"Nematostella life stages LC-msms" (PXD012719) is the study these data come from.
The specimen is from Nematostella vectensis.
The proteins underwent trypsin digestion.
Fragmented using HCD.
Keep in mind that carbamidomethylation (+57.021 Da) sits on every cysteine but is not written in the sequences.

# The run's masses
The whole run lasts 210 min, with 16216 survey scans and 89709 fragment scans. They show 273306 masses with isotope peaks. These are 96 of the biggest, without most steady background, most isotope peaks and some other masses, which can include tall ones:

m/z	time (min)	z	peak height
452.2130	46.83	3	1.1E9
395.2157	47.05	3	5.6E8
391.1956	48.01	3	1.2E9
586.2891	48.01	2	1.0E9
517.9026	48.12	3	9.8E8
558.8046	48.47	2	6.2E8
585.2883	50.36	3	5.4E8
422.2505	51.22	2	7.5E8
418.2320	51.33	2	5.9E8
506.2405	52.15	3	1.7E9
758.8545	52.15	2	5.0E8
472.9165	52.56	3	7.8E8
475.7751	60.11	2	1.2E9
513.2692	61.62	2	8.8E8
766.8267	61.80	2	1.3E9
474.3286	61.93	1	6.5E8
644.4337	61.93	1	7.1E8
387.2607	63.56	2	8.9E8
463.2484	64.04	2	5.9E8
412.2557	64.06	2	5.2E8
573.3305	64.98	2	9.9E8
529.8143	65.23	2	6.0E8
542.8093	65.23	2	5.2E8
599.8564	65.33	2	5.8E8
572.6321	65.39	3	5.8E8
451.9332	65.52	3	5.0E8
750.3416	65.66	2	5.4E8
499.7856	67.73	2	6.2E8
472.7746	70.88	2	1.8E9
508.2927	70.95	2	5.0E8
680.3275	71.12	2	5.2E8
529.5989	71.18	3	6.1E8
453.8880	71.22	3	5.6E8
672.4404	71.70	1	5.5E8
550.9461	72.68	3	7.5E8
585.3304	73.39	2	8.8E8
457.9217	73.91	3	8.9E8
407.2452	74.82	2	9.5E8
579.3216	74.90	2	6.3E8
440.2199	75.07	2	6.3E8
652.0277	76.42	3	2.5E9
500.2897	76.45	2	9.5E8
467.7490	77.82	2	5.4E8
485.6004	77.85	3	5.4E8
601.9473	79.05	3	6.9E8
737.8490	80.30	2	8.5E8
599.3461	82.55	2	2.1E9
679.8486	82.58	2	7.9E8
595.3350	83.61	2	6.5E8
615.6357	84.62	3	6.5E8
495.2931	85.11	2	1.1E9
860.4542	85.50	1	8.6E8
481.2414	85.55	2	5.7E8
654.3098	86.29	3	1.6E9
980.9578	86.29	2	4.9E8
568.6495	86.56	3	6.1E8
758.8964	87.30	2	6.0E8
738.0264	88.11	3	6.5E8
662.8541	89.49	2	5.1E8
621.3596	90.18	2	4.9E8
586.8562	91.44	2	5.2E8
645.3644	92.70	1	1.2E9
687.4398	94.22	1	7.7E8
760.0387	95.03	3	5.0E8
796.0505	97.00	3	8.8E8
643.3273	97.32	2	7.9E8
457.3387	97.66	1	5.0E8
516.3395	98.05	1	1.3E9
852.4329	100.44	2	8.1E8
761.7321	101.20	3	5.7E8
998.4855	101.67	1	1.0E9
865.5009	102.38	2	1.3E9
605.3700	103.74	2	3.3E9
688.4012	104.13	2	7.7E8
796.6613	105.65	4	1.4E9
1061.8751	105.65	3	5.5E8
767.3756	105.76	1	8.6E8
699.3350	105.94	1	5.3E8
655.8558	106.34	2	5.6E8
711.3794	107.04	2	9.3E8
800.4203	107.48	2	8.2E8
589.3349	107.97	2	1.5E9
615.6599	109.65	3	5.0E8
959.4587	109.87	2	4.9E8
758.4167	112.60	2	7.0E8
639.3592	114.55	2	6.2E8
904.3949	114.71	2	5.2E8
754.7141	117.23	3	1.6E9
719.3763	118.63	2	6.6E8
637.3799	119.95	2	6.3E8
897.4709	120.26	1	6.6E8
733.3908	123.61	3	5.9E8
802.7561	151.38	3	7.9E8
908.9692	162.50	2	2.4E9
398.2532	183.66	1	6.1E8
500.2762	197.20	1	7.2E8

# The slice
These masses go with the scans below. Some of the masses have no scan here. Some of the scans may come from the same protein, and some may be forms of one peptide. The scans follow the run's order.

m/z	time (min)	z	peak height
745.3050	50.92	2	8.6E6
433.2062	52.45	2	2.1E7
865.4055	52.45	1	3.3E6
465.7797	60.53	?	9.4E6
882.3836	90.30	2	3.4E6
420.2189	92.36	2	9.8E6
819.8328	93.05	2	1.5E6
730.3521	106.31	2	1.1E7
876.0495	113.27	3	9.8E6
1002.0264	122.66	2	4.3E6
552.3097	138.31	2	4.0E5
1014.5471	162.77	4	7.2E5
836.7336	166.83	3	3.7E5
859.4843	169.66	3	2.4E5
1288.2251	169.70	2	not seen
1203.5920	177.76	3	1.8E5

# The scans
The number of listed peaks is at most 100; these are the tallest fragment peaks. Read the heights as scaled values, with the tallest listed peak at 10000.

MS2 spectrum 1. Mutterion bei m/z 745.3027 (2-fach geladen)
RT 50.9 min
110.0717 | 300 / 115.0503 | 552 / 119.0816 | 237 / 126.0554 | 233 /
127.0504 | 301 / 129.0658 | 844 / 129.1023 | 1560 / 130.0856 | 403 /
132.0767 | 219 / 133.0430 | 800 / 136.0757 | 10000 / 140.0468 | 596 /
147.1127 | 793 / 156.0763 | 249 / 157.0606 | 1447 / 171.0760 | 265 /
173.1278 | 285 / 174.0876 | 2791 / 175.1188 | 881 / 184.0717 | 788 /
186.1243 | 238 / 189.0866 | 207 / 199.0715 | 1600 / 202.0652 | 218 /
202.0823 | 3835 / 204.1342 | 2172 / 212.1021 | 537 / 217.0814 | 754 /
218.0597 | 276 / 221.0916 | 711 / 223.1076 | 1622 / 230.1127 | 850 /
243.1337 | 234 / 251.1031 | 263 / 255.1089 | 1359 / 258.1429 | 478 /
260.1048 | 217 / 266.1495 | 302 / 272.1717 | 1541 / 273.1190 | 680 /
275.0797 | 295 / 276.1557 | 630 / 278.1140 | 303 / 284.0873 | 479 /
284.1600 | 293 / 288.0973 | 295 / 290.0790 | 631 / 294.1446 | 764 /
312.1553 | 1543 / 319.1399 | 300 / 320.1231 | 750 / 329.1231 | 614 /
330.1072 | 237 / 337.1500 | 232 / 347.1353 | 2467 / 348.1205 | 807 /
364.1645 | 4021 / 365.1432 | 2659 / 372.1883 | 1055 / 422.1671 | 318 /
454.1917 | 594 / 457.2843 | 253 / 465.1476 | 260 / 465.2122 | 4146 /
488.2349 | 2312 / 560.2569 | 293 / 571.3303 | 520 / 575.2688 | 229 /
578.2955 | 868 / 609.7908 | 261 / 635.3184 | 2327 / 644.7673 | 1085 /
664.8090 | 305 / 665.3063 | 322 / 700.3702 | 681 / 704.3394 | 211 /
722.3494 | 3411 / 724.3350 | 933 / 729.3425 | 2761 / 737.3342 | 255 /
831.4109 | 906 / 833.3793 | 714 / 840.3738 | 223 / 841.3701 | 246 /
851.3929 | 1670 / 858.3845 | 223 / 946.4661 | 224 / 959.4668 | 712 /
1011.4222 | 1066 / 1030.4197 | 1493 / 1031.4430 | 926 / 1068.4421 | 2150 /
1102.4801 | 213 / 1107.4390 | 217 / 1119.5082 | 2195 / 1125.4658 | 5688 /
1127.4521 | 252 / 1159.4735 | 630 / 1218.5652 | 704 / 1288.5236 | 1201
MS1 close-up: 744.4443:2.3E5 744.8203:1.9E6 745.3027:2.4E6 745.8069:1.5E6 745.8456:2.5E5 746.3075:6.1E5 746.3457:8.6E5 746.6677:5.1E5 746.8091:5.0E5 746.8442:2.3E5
Candidate: NSYGGCESGLTCGK
Match probability: 99%
From: Uncharacterized protein (NEMVEDRAFT_v1g214960, A7SNH9)
Peak identities: [(147.1127, "y1"), (204.1342, "y2"), (364.1645, "y3"), (465.2122, "y4"), (578.2955, "y5"), (635.3184, "y6"), (722.3494, "y7"), (851.3929, "y8"), (1011.4222, "y9"), (1068.4421, "y10"), (1125.4658, "y11"), (1288.5236, "y12"), (644.7673, "y12(2+)"), (202.0823, "b2"), (365.1432, "b3"), (422.1671, "b4"), (129.1023, "y1-H2O"), (130.0856, "y1-NH3"), (186.1243, "y2-H2O"), (704.3394, "y7-H2O"), (833.3793, "y8-H2O"), (184.0717, "b2-H2O"), (347.1353, "b3-H2O"), (348.1205, "b3-NH3"), (174.0876, "a2"), (337.1500, "a3"), (115.0503, "GG internal"), (189.0866, "ES-CO internal"), (199.0715, "ES-H2O internal"), (217.0814, "ES internal"), (218.0597, "GC internal"), (221.0916, "YG internal"), (223.1076, "SY-CO internal"), (251.1031, "SY internal"), (258.1429, "SGL internal"), (275.0797, "GGC internal"), (278.1140, "YGG internal"), (290.0790, "CE internal"), (133.0430, "imm(C(cam))"), (136.0757, "imm(Y)")]

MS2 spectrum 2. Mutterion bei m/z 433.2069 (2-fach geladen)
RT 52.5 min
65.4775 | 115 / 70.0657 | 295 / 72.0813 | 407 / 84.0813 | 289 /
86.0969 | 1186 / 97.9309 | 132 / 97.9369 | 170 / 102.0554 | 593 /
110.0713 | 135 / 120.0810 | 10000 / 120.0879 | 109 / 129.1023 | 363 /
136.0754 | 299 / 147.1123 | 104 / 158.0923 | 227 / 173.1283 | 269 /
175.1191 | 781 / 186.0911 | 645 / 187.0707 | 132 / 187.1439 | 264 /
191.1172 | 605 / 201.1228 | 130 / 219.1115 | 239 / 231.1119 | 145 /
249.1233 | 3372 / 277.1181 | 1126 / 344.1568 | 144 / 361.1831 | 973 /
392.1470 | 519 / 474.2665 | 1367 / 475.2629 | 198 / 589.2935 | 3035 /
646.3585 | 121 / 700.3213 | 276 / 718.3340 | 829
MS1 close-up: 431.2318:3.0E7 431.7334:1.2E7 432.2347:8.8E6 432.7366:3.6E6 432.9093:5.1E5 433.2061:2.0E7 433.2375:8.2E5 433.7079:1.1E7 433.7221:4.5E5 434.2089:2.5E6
Candidate: FEDLGER
Match probability: 99%
From: Uncharacterized protein (NEMVEDRAFT_v1g246686, A7SQ27)
Peak identities: [(175.1191, "y1"), (361.1831, "y3"), (474.2665, "y4"), (589.2935, "y5"), (718.3340, "y6"), (277.1181, "b2"), (392.1470, "b3"), (158.0923, "y1-NH3"), (344.1568, "y3-NH3"), (700.3213, "y6-H2O"), (249.1233, "a2"), (187.0707, "GE internal"), (86.0969, "imm(L/I)"), (102.0554, "imm(E)"), (120.0810, "imm(F)")]

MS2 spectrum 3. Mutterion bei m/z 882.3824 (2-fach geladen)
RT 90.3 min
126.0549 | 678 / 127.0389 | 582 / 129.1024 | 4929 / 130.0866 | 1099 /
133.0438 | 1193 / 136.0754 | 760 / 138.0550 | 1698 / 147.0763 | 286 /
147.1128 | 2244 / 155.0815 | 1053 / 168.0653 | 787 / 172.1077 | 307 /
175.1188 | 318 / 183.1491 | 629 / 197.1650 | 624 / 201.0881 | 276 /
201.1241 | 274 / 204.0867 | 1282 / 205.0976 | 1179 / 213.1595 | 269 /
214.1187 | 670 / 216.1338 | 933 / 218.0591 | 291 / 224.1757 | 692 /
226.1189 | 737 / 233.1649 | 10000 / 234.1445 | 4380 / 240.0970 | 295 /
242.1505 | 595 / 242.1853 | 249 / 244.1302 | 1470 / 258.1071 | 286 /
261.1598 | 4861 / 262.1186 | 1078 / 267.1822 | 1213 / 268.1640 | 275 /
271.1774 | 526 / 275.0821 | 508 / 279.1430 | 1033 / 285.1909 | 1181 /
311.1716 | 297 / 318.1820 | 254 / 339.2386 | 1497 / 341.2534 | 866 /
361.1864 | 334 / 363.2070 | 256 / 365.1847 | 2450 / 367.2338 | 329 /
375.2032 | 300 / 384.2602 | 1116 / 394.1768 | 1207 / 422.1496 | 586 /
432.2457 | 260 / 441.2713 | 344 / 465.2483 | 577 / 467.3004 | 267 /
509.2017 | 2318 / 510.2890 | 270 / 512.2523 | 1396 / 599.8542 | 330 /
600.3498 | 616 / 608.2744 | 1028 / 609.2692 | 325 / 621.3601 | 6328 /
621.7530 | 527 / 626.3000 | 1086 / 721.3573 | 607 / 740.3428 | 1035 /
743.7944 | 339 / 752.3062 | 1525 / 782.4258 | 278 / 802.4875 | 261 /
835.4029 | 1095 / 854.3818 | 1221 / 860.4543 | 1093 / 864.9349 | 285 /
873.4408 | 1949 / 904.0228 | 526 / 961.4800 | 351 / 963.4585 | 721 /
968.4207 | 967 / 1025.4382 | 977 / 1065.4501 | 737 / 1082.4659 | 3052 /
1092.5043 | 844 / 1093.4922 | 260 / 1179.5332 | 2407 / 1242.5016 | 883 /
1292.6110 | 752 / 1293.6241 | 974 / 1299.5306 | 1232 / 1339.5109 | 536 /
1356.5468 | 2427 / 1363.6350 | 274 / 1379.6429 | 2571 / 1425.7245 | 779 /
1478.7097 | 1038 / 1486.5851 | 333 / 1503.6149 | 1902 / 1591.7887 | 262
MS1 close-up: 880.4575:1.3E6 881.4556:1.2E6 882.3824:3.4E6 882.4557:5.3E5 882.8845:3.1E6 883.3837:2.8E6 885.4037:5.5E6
Candidate: FIFGGCGGNNNNFMSK
Match probability: 99%
From: BPTI/Kunitz inhibitor domain-containing protein (NEMVEDRAFT_v1g8445, A7RTP4)
Peak identities: [(147.1128, "y1"), (234.1445, "y2"), (365.1847, "y3"), (512.2523, "y4"), (626.3000, "y5"), (740.3428, "y6"), (854.3818, "y7"), (968.4207, "y8"), (1025.4382, "y9"), (1082.4659, "y10"), (1242.5016, "y11"), (621.7530, "y11(2+)"), (1299.5306, "y12"), (1356.5468, "y13"), (1503.6149, "y14"), (752.3062, "y14(2+)"), (261.1598, "b2"), (465.2483, "b4"), (129.1024, "y1-H2O"), (130.0866, "y1-NH3"), (216.1338, "y2-H2O"), (609.2692, "y5-NH3"), (1065.4501, "y10-NH3"), (1339.5109, "y13-NH3"), (1486.5851, "y14-NH3"), (743.7944, "y14-NH3(2+)"), (233.1649, "a2"), (205.0976, "FG internal"), (218.0591, "GC internal"), (262.1186, "NF internal"), (275.0821, "GGC internal"), (318.1820, "IFG internal"), (375.2032, "IFGG internal"), (422.1496, "FGGC internal"), (133.0438, "imm(C(cam))")]

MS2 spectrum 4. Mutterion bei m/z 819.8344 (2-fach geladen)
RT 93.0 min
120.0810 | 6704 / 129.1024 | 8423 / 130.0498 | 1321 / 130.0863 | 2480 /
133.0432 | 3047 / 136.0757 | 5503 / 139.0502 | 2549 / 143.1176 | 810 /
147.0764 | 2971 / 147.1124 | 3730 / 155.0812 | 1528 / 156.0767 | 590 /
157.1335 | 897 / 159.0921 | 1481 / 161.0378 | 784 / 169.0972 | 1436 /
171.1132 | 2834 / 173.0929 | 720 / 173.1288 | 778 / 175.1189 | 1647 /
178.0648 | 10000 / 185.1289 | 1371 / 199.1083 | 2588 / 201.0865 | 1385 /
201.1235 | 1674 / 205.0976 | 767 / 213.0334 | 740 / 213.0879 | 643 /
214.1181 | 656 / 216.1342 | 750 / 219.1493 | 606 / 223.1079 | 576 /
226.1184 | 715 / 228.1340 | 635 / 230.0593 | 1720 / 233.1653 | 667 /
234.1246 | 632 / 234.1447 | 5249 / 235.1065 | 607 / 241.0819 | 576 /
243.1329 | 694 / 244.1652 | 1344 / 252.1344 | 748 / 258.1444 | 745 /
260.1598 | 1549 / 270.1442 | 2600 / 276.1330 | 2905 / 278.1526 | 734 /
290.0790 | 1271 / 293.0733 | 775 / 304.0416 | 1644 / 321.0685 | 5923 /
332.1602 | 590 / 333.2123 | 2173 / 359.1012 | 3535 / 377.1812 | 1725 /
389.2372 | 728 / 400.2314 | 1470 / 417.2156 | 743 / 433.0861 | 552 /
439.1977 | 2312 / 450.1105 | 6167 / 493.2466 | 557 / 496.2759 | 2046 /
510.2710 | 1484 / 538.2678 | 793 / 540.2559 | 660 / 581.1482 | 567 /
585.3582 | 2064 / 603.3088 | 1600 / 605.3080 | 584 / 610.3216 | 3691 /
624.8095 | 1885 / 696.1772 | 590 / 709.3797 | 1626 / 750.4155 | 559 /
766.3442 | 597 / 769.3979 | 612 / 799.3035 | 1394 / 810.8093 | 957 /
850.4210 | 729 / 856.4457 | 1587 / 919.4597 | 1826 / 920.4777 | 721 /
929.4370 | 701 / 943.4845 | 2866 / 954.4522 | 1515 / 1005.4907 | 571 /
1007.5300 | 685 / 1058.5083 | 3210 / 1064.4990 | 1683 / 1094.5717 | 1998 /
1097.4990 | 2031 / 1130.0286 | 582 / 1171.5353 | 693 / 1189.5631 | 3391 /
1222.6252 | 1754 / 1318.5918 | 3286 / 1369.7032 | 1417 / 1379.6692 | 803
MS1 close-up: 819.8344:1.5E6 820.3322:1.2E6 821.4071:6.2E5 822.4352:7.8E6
Candidate: CCEMDSFVNYVSK
Match probability: 99%
From: Protein transport protein Sec24C (NEMVEDRAFT_v1g103120, A7S3D9)
Peak identities: [(147.1124, "y1"), (234.1447, "y2"), (333.2123, "y3"), (496.2759, "y4"), (610.3216, "y5"), (709.3797, "y6"), (856.4457, "y7"), (943.4845, "y8"), (1058.5083, "y9"), (1189.5631, "y10"), (1318.5918, "y11"), (321.0685, "b2"), (450.1105, "b3"), (581.1482, "b4"), (696.1772, "b5"), (129.1024, "y1-H2O"), (130.0863, "y1-NH3"), (216.1342, "y2-H2O"), (1171.5353, "y10-H2O"), (133.0432, "a1"), (293.0733, "a2"), (377.1812, "VNY internal"), (120.0810, "imm(F)"), (136.0757, "imm(Y)")]

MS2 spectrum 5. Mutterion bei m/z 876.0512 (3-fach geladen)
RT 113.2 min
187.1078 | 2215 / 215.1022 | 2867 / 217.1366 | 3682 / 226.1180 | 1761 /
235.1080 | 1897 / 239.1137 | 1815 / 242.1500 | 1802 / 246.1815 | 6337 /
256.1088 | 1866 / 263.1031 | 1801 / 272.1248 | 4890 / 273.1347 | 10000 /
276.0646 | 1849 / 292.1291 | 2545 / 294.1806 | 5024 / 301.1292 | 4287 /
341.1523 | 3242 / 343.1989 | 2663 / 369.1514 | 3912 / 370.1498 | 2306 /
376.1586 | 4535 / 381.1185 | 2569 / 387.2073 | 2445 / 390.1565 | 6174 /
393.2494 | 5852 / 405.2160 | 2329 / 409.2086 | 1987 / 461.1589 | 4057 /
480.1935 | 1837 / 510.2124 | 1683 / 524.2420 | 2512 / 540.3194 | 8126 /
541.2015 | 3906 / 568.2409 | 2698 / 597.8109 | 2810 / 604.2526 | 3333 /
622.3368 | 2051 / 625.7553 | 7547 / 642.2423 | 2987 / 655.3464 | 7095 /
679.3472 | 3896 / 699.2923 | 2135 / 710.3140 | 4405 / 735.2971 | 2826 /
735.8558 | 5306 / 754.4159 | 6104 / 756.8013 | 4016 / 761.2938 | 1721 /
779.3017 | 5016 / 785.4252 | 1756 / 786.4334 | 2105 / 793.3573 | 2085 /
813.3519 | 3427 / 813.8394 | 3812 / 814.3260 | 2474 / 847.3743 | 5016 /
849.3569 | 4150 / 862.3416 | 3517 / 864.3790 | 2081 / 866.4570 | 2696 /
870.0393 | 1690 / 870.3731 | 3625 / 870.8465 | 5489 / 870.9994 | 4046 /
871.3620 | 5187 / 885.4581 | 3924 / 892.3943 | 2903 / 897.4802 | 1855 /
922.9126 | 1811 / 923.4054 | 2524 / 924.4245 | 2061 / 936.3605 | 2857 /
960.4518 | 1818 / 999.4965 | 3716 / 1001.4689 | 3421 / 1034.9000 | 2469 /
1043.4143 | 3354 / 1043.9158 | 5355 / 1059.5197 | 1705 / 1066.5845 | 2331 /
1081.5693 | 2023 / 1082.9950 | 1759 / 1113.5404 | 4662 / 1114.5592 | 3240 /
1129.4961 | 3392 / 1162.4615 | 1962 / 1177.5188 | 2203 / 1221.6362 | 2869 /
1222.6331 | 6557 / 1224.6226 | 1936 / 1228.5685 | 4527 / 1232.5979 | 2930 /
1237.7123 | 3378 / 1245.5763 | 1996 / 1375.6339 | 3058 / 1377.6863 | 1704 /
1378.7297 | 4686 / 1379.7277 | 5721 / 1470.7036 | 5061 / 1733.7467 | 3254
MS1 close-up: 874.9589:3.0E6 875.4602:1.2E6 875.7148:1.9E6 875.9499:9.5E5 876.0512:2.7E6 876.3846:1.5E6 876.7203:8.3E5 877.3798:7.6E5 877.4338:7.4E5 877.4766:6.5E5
Candidate: NWCYGVVCDPQGEVIHWDDFK with an M+2 precursor
Match probability: 99%
From: Uncharacterized protein (NEMVEDRAFT_v1g214960, A7SNH9)
Peak identities: [(294.1806, "y2"), (409.2086, "y3"), (524.2420, "y4"), (710.3140, "y5"), (847.3743, "y6"), (960.4518, "y7"), (1059.5197, "y8"), (1245.5763, "y10"), (1470.7036, "y12"), (735.8558, "y12(2+)"), (793.3573, "y13(2+)"), (922.9126, "y15(2+)"), (301.1292, "b2"), (461.1589, "b3"), (1228.5685, "y10-NH3"), (864.3790, "y14-H2O(2+)"), (862.3416, "b7-NH3"), (273.1347, "a2")]

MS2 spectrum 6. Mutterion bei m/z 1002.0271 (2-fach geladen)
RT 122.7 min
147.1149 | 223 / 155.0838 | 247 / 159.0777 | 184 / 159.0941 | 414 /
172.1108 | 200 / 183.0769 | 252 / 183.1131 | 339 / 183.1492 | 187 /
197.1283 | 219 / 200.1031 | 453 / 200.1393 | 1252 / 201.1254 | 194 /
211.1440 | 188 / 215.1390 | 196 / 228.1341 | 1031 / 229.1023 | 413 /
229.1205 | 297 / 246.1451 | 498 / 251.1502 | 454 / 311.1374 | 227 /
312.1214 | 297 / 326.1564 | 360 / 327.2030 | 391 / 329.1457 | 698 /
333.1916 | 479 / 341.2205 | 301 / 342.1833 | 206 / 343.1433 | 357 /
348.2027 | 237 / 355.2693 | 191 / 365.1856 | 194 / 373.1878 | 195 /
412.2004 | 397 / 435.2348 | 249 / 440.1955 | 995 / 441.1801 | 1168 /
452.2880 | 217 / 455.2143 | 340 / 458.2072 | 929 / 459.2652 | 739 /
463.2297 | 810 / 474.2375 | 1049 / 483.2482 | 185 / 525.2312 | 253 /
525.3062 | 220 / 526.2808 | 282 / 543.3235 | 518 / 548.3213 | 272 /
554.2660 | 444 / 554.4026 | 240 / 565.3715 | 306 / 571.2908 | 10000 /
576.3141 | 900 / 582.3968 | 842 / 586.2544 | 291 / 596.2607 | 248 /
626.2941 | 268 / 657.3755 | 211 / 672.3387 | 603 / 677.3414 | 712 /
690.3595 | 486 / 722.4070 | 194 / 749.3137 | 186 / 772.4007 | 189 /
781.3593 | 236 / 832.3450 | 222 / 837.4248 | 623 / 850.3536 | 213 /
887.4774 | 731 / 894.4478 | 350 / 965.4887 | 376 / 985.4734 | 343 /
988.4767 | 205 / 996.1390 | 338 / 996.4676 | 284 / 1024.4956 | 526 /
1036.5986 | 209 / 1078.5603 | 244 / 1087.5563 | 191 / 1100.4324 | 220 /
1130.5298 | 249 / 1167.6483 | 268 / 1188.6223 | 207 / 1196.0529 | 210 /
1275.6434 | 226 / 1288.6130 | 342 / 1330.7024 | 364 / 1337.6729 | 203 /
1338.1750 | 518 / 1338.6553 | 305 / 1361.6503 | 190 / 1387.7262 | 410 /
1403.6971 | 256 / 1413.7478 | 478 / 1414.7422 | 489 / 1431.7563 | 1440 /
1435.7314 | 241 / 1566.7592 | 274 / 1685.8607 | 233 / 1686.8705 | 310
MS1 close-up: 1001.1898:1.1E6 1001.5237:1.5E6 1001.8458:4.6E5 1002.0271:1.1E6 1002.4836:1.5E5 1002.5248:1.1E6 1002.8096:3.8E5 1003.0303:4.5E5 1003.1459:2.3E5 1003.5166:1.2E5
Candidate: unassigned

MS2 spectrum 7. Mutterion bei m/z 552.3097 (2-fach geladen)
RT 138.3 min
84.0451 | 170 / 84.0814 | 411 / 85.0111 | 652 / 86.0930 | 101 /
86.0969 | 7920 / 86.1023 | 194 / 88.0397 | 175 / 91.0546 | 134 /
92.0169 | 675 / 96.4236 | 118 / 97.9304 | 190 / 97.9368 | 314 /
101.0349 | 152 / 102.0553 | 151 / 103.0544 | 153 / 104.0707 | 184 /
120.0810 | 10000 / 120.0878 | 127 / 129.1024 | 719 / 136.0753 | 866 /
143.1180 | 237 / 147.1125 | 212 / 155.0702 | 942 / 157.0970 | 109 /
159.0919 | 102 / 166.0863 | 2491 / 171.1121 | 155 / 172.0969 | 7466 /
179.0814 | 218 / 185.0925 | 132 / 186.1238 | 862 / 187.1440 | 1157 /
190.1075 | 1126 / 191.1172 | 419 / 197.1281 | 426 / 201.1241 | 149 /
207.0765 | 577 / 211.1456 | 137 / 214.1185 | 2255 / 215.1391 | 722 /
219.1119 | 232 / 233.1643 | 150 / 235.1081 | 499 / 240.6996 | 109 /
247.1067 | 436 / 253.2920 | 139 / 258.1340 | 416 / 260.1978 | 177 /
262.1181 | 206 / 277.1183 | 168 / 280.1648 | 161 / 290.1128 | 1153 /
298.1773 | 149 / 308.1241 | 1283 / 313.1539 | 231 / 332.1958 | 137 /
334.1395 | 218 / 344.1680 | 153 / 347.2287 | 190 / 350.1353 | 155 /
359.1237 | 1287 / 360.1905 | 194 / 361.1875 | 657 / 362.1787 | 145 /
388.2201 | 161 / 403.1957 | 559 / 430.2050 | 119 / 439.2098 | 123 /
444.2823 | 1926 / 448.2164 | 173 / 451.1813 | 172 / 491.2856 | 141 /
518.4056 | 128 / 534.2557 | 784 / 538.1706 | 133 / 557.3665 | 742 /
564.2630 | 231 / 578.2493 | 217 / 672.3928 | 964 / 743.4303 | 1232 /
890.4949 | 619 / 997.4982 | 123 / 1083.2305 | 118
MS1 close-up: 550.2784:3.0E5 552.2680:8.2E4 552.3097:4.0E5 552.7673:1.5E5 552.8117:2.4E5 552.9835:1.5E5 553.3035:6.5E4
Candidate: no reliable match

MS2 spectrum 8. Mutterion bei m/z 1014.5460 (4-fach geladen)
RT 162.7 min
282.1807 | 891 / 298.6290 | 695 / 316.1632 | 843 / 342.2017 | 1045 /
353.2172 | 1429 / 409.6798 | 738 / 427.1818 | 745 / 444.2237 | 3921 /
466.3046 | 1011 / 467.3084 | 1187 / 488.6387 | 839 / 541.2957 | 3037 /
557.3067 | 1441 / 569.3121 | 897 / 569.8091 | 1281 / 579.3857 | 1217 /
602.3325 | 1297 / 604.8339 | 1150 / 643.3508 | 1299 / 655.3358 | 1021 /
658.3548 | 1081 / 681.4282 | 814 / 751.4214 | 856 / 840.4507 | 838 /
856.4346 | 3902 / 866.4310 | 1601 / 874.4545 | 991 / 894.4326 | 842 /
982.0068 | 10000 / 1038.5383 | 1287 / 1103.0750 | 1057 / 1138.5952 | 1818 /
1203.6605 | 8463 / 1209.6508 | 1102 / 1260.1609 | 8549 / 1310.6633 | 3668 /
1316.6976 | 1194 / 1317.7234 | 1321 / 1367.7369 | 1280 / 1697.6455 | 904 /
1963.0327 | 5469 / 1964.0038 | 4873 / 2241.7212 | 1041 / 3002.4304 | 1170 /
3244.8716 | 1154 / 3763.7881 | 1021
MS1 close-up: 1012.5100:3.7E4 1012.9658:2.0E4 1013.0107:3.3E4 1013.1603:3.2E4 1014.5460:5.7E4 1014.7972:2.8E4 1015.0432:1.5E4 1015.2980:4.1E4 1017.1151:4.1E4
Candidate: DLLQASDIPLAAIITPFAQIPAEEGYLPIVNHGASGPVR with an M+1 precursor
Match probability: 55%
Other possibilities: something else - 45%
From: Protein transport protein Sec24C (NEMVEDRAFT_v1g103120, A7S3D9), if the peptide is right
Peak identities: [(643.3508, "y7"), (1203.6605, "y12"), (602.3325, "y12(2+)"), (1963.0327, "y19"), (982.0068, "y19(2+)"), (1038.5383, "y20(2+)"), (1260.1609, "y24(2+)"), (840.4507, "y24(3+)"), (1310.6633, "y25(2+)"), (342.2017, "b3"), (541.2957, "b5"), (856.4346, "b8"), (569.3121, "y6-NH3"), (282.1807, "PLA internal"), (316.1632, "PFA internal"), (353.2172, "PLAA internal"), (427.1818, "PAEE internal"), (444.2237, "PFAQ internal"), (466.3046, "PLAAI internal"), (557.3067, "PFAQI internal"), (579.3857, "PLAAII internal")]

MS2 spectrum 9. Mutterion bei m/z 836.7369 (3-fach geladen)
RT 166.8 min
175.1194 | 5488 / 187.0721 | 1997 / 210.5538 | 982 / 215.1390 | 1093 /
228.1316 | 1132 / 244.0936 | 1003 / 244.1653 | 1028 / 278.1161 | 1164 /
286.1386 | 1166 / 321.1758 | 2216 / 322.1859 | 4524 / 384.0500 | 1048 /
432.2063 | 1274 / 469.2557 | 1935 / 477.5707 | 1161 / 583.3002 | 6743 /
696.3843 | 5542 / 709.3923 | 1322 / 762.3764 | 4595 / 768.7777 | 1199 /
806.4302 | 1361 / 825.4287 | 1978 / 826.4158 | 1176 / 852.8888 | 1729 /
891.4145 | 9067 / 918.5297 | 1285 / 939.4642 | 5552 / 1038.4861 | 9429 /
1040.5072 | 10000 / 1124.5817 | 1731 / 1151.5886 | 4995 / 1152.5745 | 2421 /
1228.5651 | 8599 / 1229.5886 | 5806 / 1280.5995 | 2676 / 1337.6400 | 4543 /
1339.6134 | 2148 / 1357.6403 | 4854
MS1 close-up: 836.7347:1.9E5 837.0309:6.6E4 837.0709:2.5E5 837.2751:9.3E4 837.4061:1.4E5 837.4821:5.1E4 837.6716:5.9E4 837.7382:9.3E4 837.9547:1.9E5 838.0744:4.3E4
Candidate: VRDYLDEFLEGMTNELNFFR
Match probability: 99%
From: Thiaminase-2/PQQC domain-containing protein (NEMVEDRAFT_v1g240789, A7RUI4)
Peak identities: [(175.1194, "y1"), (322.1859, "y2"), (469.2557, "y3"), (583.3002, "y4"), (696.3843, "y5"), (825.4287, "y6"), (939.4642, "y7"), (1040.5072, "y8"), (1228.5651, "y10"), (1357.6403, "y11"), (762.3764, "b6"), (891.4145, "b7"), (1038.4861, "b8"), (1151.5886, "b9"), (1280.5995, "b10"), (1337.6400, "b11"), (1339.6134, "y11-H2O"), (187.0721, "EG internal"), (244.0936, "NE internal")]

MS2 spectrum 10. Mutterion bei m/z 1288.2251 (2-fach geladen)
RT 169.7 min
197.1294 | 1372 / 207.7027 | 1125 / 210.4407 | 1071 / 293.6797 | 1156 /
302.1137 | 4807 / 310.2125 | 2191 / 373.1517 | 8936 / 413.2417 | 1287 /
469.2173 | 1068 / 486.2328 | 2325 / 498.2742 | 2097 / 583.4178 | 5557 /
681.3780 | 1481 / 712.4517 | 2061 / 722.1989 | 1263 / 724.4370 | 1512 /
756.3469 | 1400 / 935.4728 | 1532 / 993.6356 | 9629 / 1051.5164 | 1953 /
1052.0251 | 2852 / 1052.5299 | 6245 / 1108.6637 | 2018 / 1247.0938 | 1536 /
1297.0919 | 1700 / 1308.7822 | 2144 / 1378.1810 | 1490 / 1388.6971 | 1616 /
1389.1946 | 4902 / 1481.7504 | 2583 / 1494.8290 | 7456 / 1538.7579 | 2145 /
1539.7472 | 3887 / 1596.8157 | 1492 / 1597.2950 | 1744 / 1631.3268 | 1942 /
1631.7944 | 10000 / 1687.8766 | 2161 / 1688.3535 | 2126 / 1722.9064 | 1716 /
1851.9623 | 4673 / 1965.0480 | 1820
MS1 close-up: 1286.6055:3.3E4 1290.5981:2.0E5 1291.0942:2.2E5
Candidate: IGMPVLLEEVGESLDPALEPILLK
Match probability: 90%
From: AAA+ ATPase domain-containing protein (NEMVEDRAFT_v1g175144, A7SWW2)
Peak identities: [(583.4178, "y5"), (712.4517, "y6"), (993.6356, "y9"), (1108.6637, "y10"), (1308.7822, "y12"), (1494.8290, "y14"), (1851.9623, "y17"), (1965.0480, "y18"), (498.2742, "b5"), (724.4370, "b7"), (310.2125, "PVL internal"), (681.3780, "PVLLEE internal")]

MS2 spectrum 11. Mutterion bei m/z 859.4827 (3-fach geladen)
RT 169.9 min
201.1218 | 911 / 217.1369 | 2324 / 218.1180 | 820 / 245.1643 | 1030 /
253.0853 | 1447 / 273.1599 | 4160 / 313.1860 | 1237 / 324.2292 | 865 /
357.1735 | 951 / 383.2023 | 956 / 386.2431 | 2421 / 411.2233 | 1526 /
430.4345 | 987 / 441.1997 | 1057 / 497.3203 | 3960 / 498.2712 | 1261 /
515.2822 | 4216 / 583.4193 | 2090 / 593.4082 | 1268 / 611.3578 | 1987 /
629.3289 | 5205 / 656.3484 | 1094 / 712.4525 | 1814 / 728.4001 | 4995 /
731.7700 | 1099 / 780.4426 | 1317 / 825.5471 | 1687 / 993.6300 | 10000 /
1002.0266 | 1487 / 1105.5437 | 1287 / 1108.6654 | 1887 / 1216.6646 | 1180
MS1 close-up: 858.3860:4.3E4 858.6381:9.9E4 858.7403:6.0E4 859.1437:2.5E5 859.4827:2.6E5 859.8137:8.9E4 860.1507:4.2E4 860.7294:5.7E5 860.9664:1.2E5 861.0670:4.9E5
Candidate: IGMPVLLEEVGESLDPALEPILLK with an M+1 precursor
Match probability: 90%
From: AAA+ ATPase domain-containing protein (NEMVEDRAFT_v1g175144, A7SWW2)
Peak identities: [(583.4193, "y5"), (712.4525, "y6"), (825.5471, "y7"), (993.6300, "y9"), (497.3203, "y9(2+)"), (1108.6654, "y10"), (498.2712, "b5"), (611.3578, "b6"), (324.2292, "PIL internal"), (411.2233, "PALE internal")]

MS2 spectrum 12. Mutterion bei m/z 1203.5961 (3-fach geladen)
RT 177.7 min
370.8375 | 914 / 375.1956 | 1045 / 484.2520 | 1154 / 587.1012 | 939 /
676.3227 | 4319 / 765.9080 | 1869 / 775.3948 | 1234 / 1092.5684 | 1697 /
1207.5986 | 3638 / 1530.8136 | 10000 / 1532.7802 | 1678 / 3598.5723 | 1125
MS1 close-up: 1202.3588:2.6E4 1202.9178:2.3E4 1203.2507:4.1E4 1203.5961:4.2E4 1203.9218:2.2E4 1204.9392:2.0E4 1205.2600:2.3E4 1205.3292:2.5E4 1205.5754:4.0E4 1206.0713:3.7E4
Candidate: GNLAQPQMMVVSDVDDMFVPLLDGFLVSVDEAR with an M+1 precursor
Match probability: 60%
Other possibilities: something else - 40%
From: Protein transport protein Sec24C (NEMVEDRAFT_v1g103120, A7S3D9), if the peptide is right
Peak identities: [(375.1956, "y3"), (676.3227, "y6"), (775.3948, "y7"), (1092.5684, "y10"), (1207.5986, "y11"), (1530.8136, "y14"), (765.9080, "y14(2+)"), (484.2520, "b5")]

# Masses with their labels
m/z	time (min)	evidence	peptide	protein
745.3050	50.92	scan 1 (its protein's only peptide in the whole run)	NSYGGCESGLTCGK	Uncharacterized protein (A7SNH9) (rests on one peptide)
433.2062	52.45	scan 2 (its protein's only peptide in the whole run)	FEDLGER	Uncharacterized protein (A7SQ27) (rests on one peptide)
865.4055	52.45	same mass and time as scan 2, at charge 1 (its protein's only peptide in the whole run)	FEDLGER	Uncharacterized protein (A7SQ27) (rests on one peptide)
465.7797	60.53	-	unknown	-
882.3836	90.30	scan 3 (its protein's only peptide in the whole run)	FIFGGCGGNNNNFMSK	BPTI/Kunitz inhibitor domain-containing protein (A7RTP4) (rests on one peptide)
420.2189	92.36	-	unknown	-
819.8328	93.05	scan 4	CCEMDSFVNYVSK	Protein transport protein Sec24C (A7S3D9)
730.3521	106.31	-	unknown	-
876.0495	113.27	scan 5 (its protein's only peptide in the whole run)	NWCYGVVCDPQGEVIHWDDFK with an M+2 precursor	Uncharacterized protein (A7SNH9) (rests on one peptide)
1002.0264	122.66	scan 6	unknown	-
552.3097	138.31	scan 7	unknown	-
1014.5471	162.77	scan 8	DLLQASDIPLAAIITPFAQIPAEEGYLPIVNHGASGPVR with an M+1 precursor (uncertain)	Protein transport protein Sec24C (A7S3D9), if the peptide is right
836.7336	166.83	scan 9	VRDYLDEFLEGMTNELNFFR	Thiaminase-2/PQQC domain-containing protein (A7RUI4)
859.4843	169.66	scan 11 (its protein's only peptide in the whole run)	IGMPVLLEEVGESLDPALEPILLK with an M+1 precursor	AAA+ ATPase domain-containing protein (A7SWW2) (rests on one peptide)
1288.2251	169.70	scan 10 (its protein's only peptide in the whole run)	IGMPVLLEEVGESLDPALEPILLK	AAA+ ATPase domain-containing protein (A7SWW2) (rests on one peptide)
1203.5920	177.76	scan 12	GNLAQPQMMVVSDVDDMFVPLLDGFLVSVDEAR with an M+1 precursor (uncertain)	Protein transport protein Sec24C (A7S3D9), if the peptide is right

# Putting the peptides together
- Scans 1 and 5: 2 peptides of Uncharacterized protein (NEMVEDRAFT_v1g214960, A7SNH9). These scans cover residues 164-184 and 597-610 of its 1181 residues.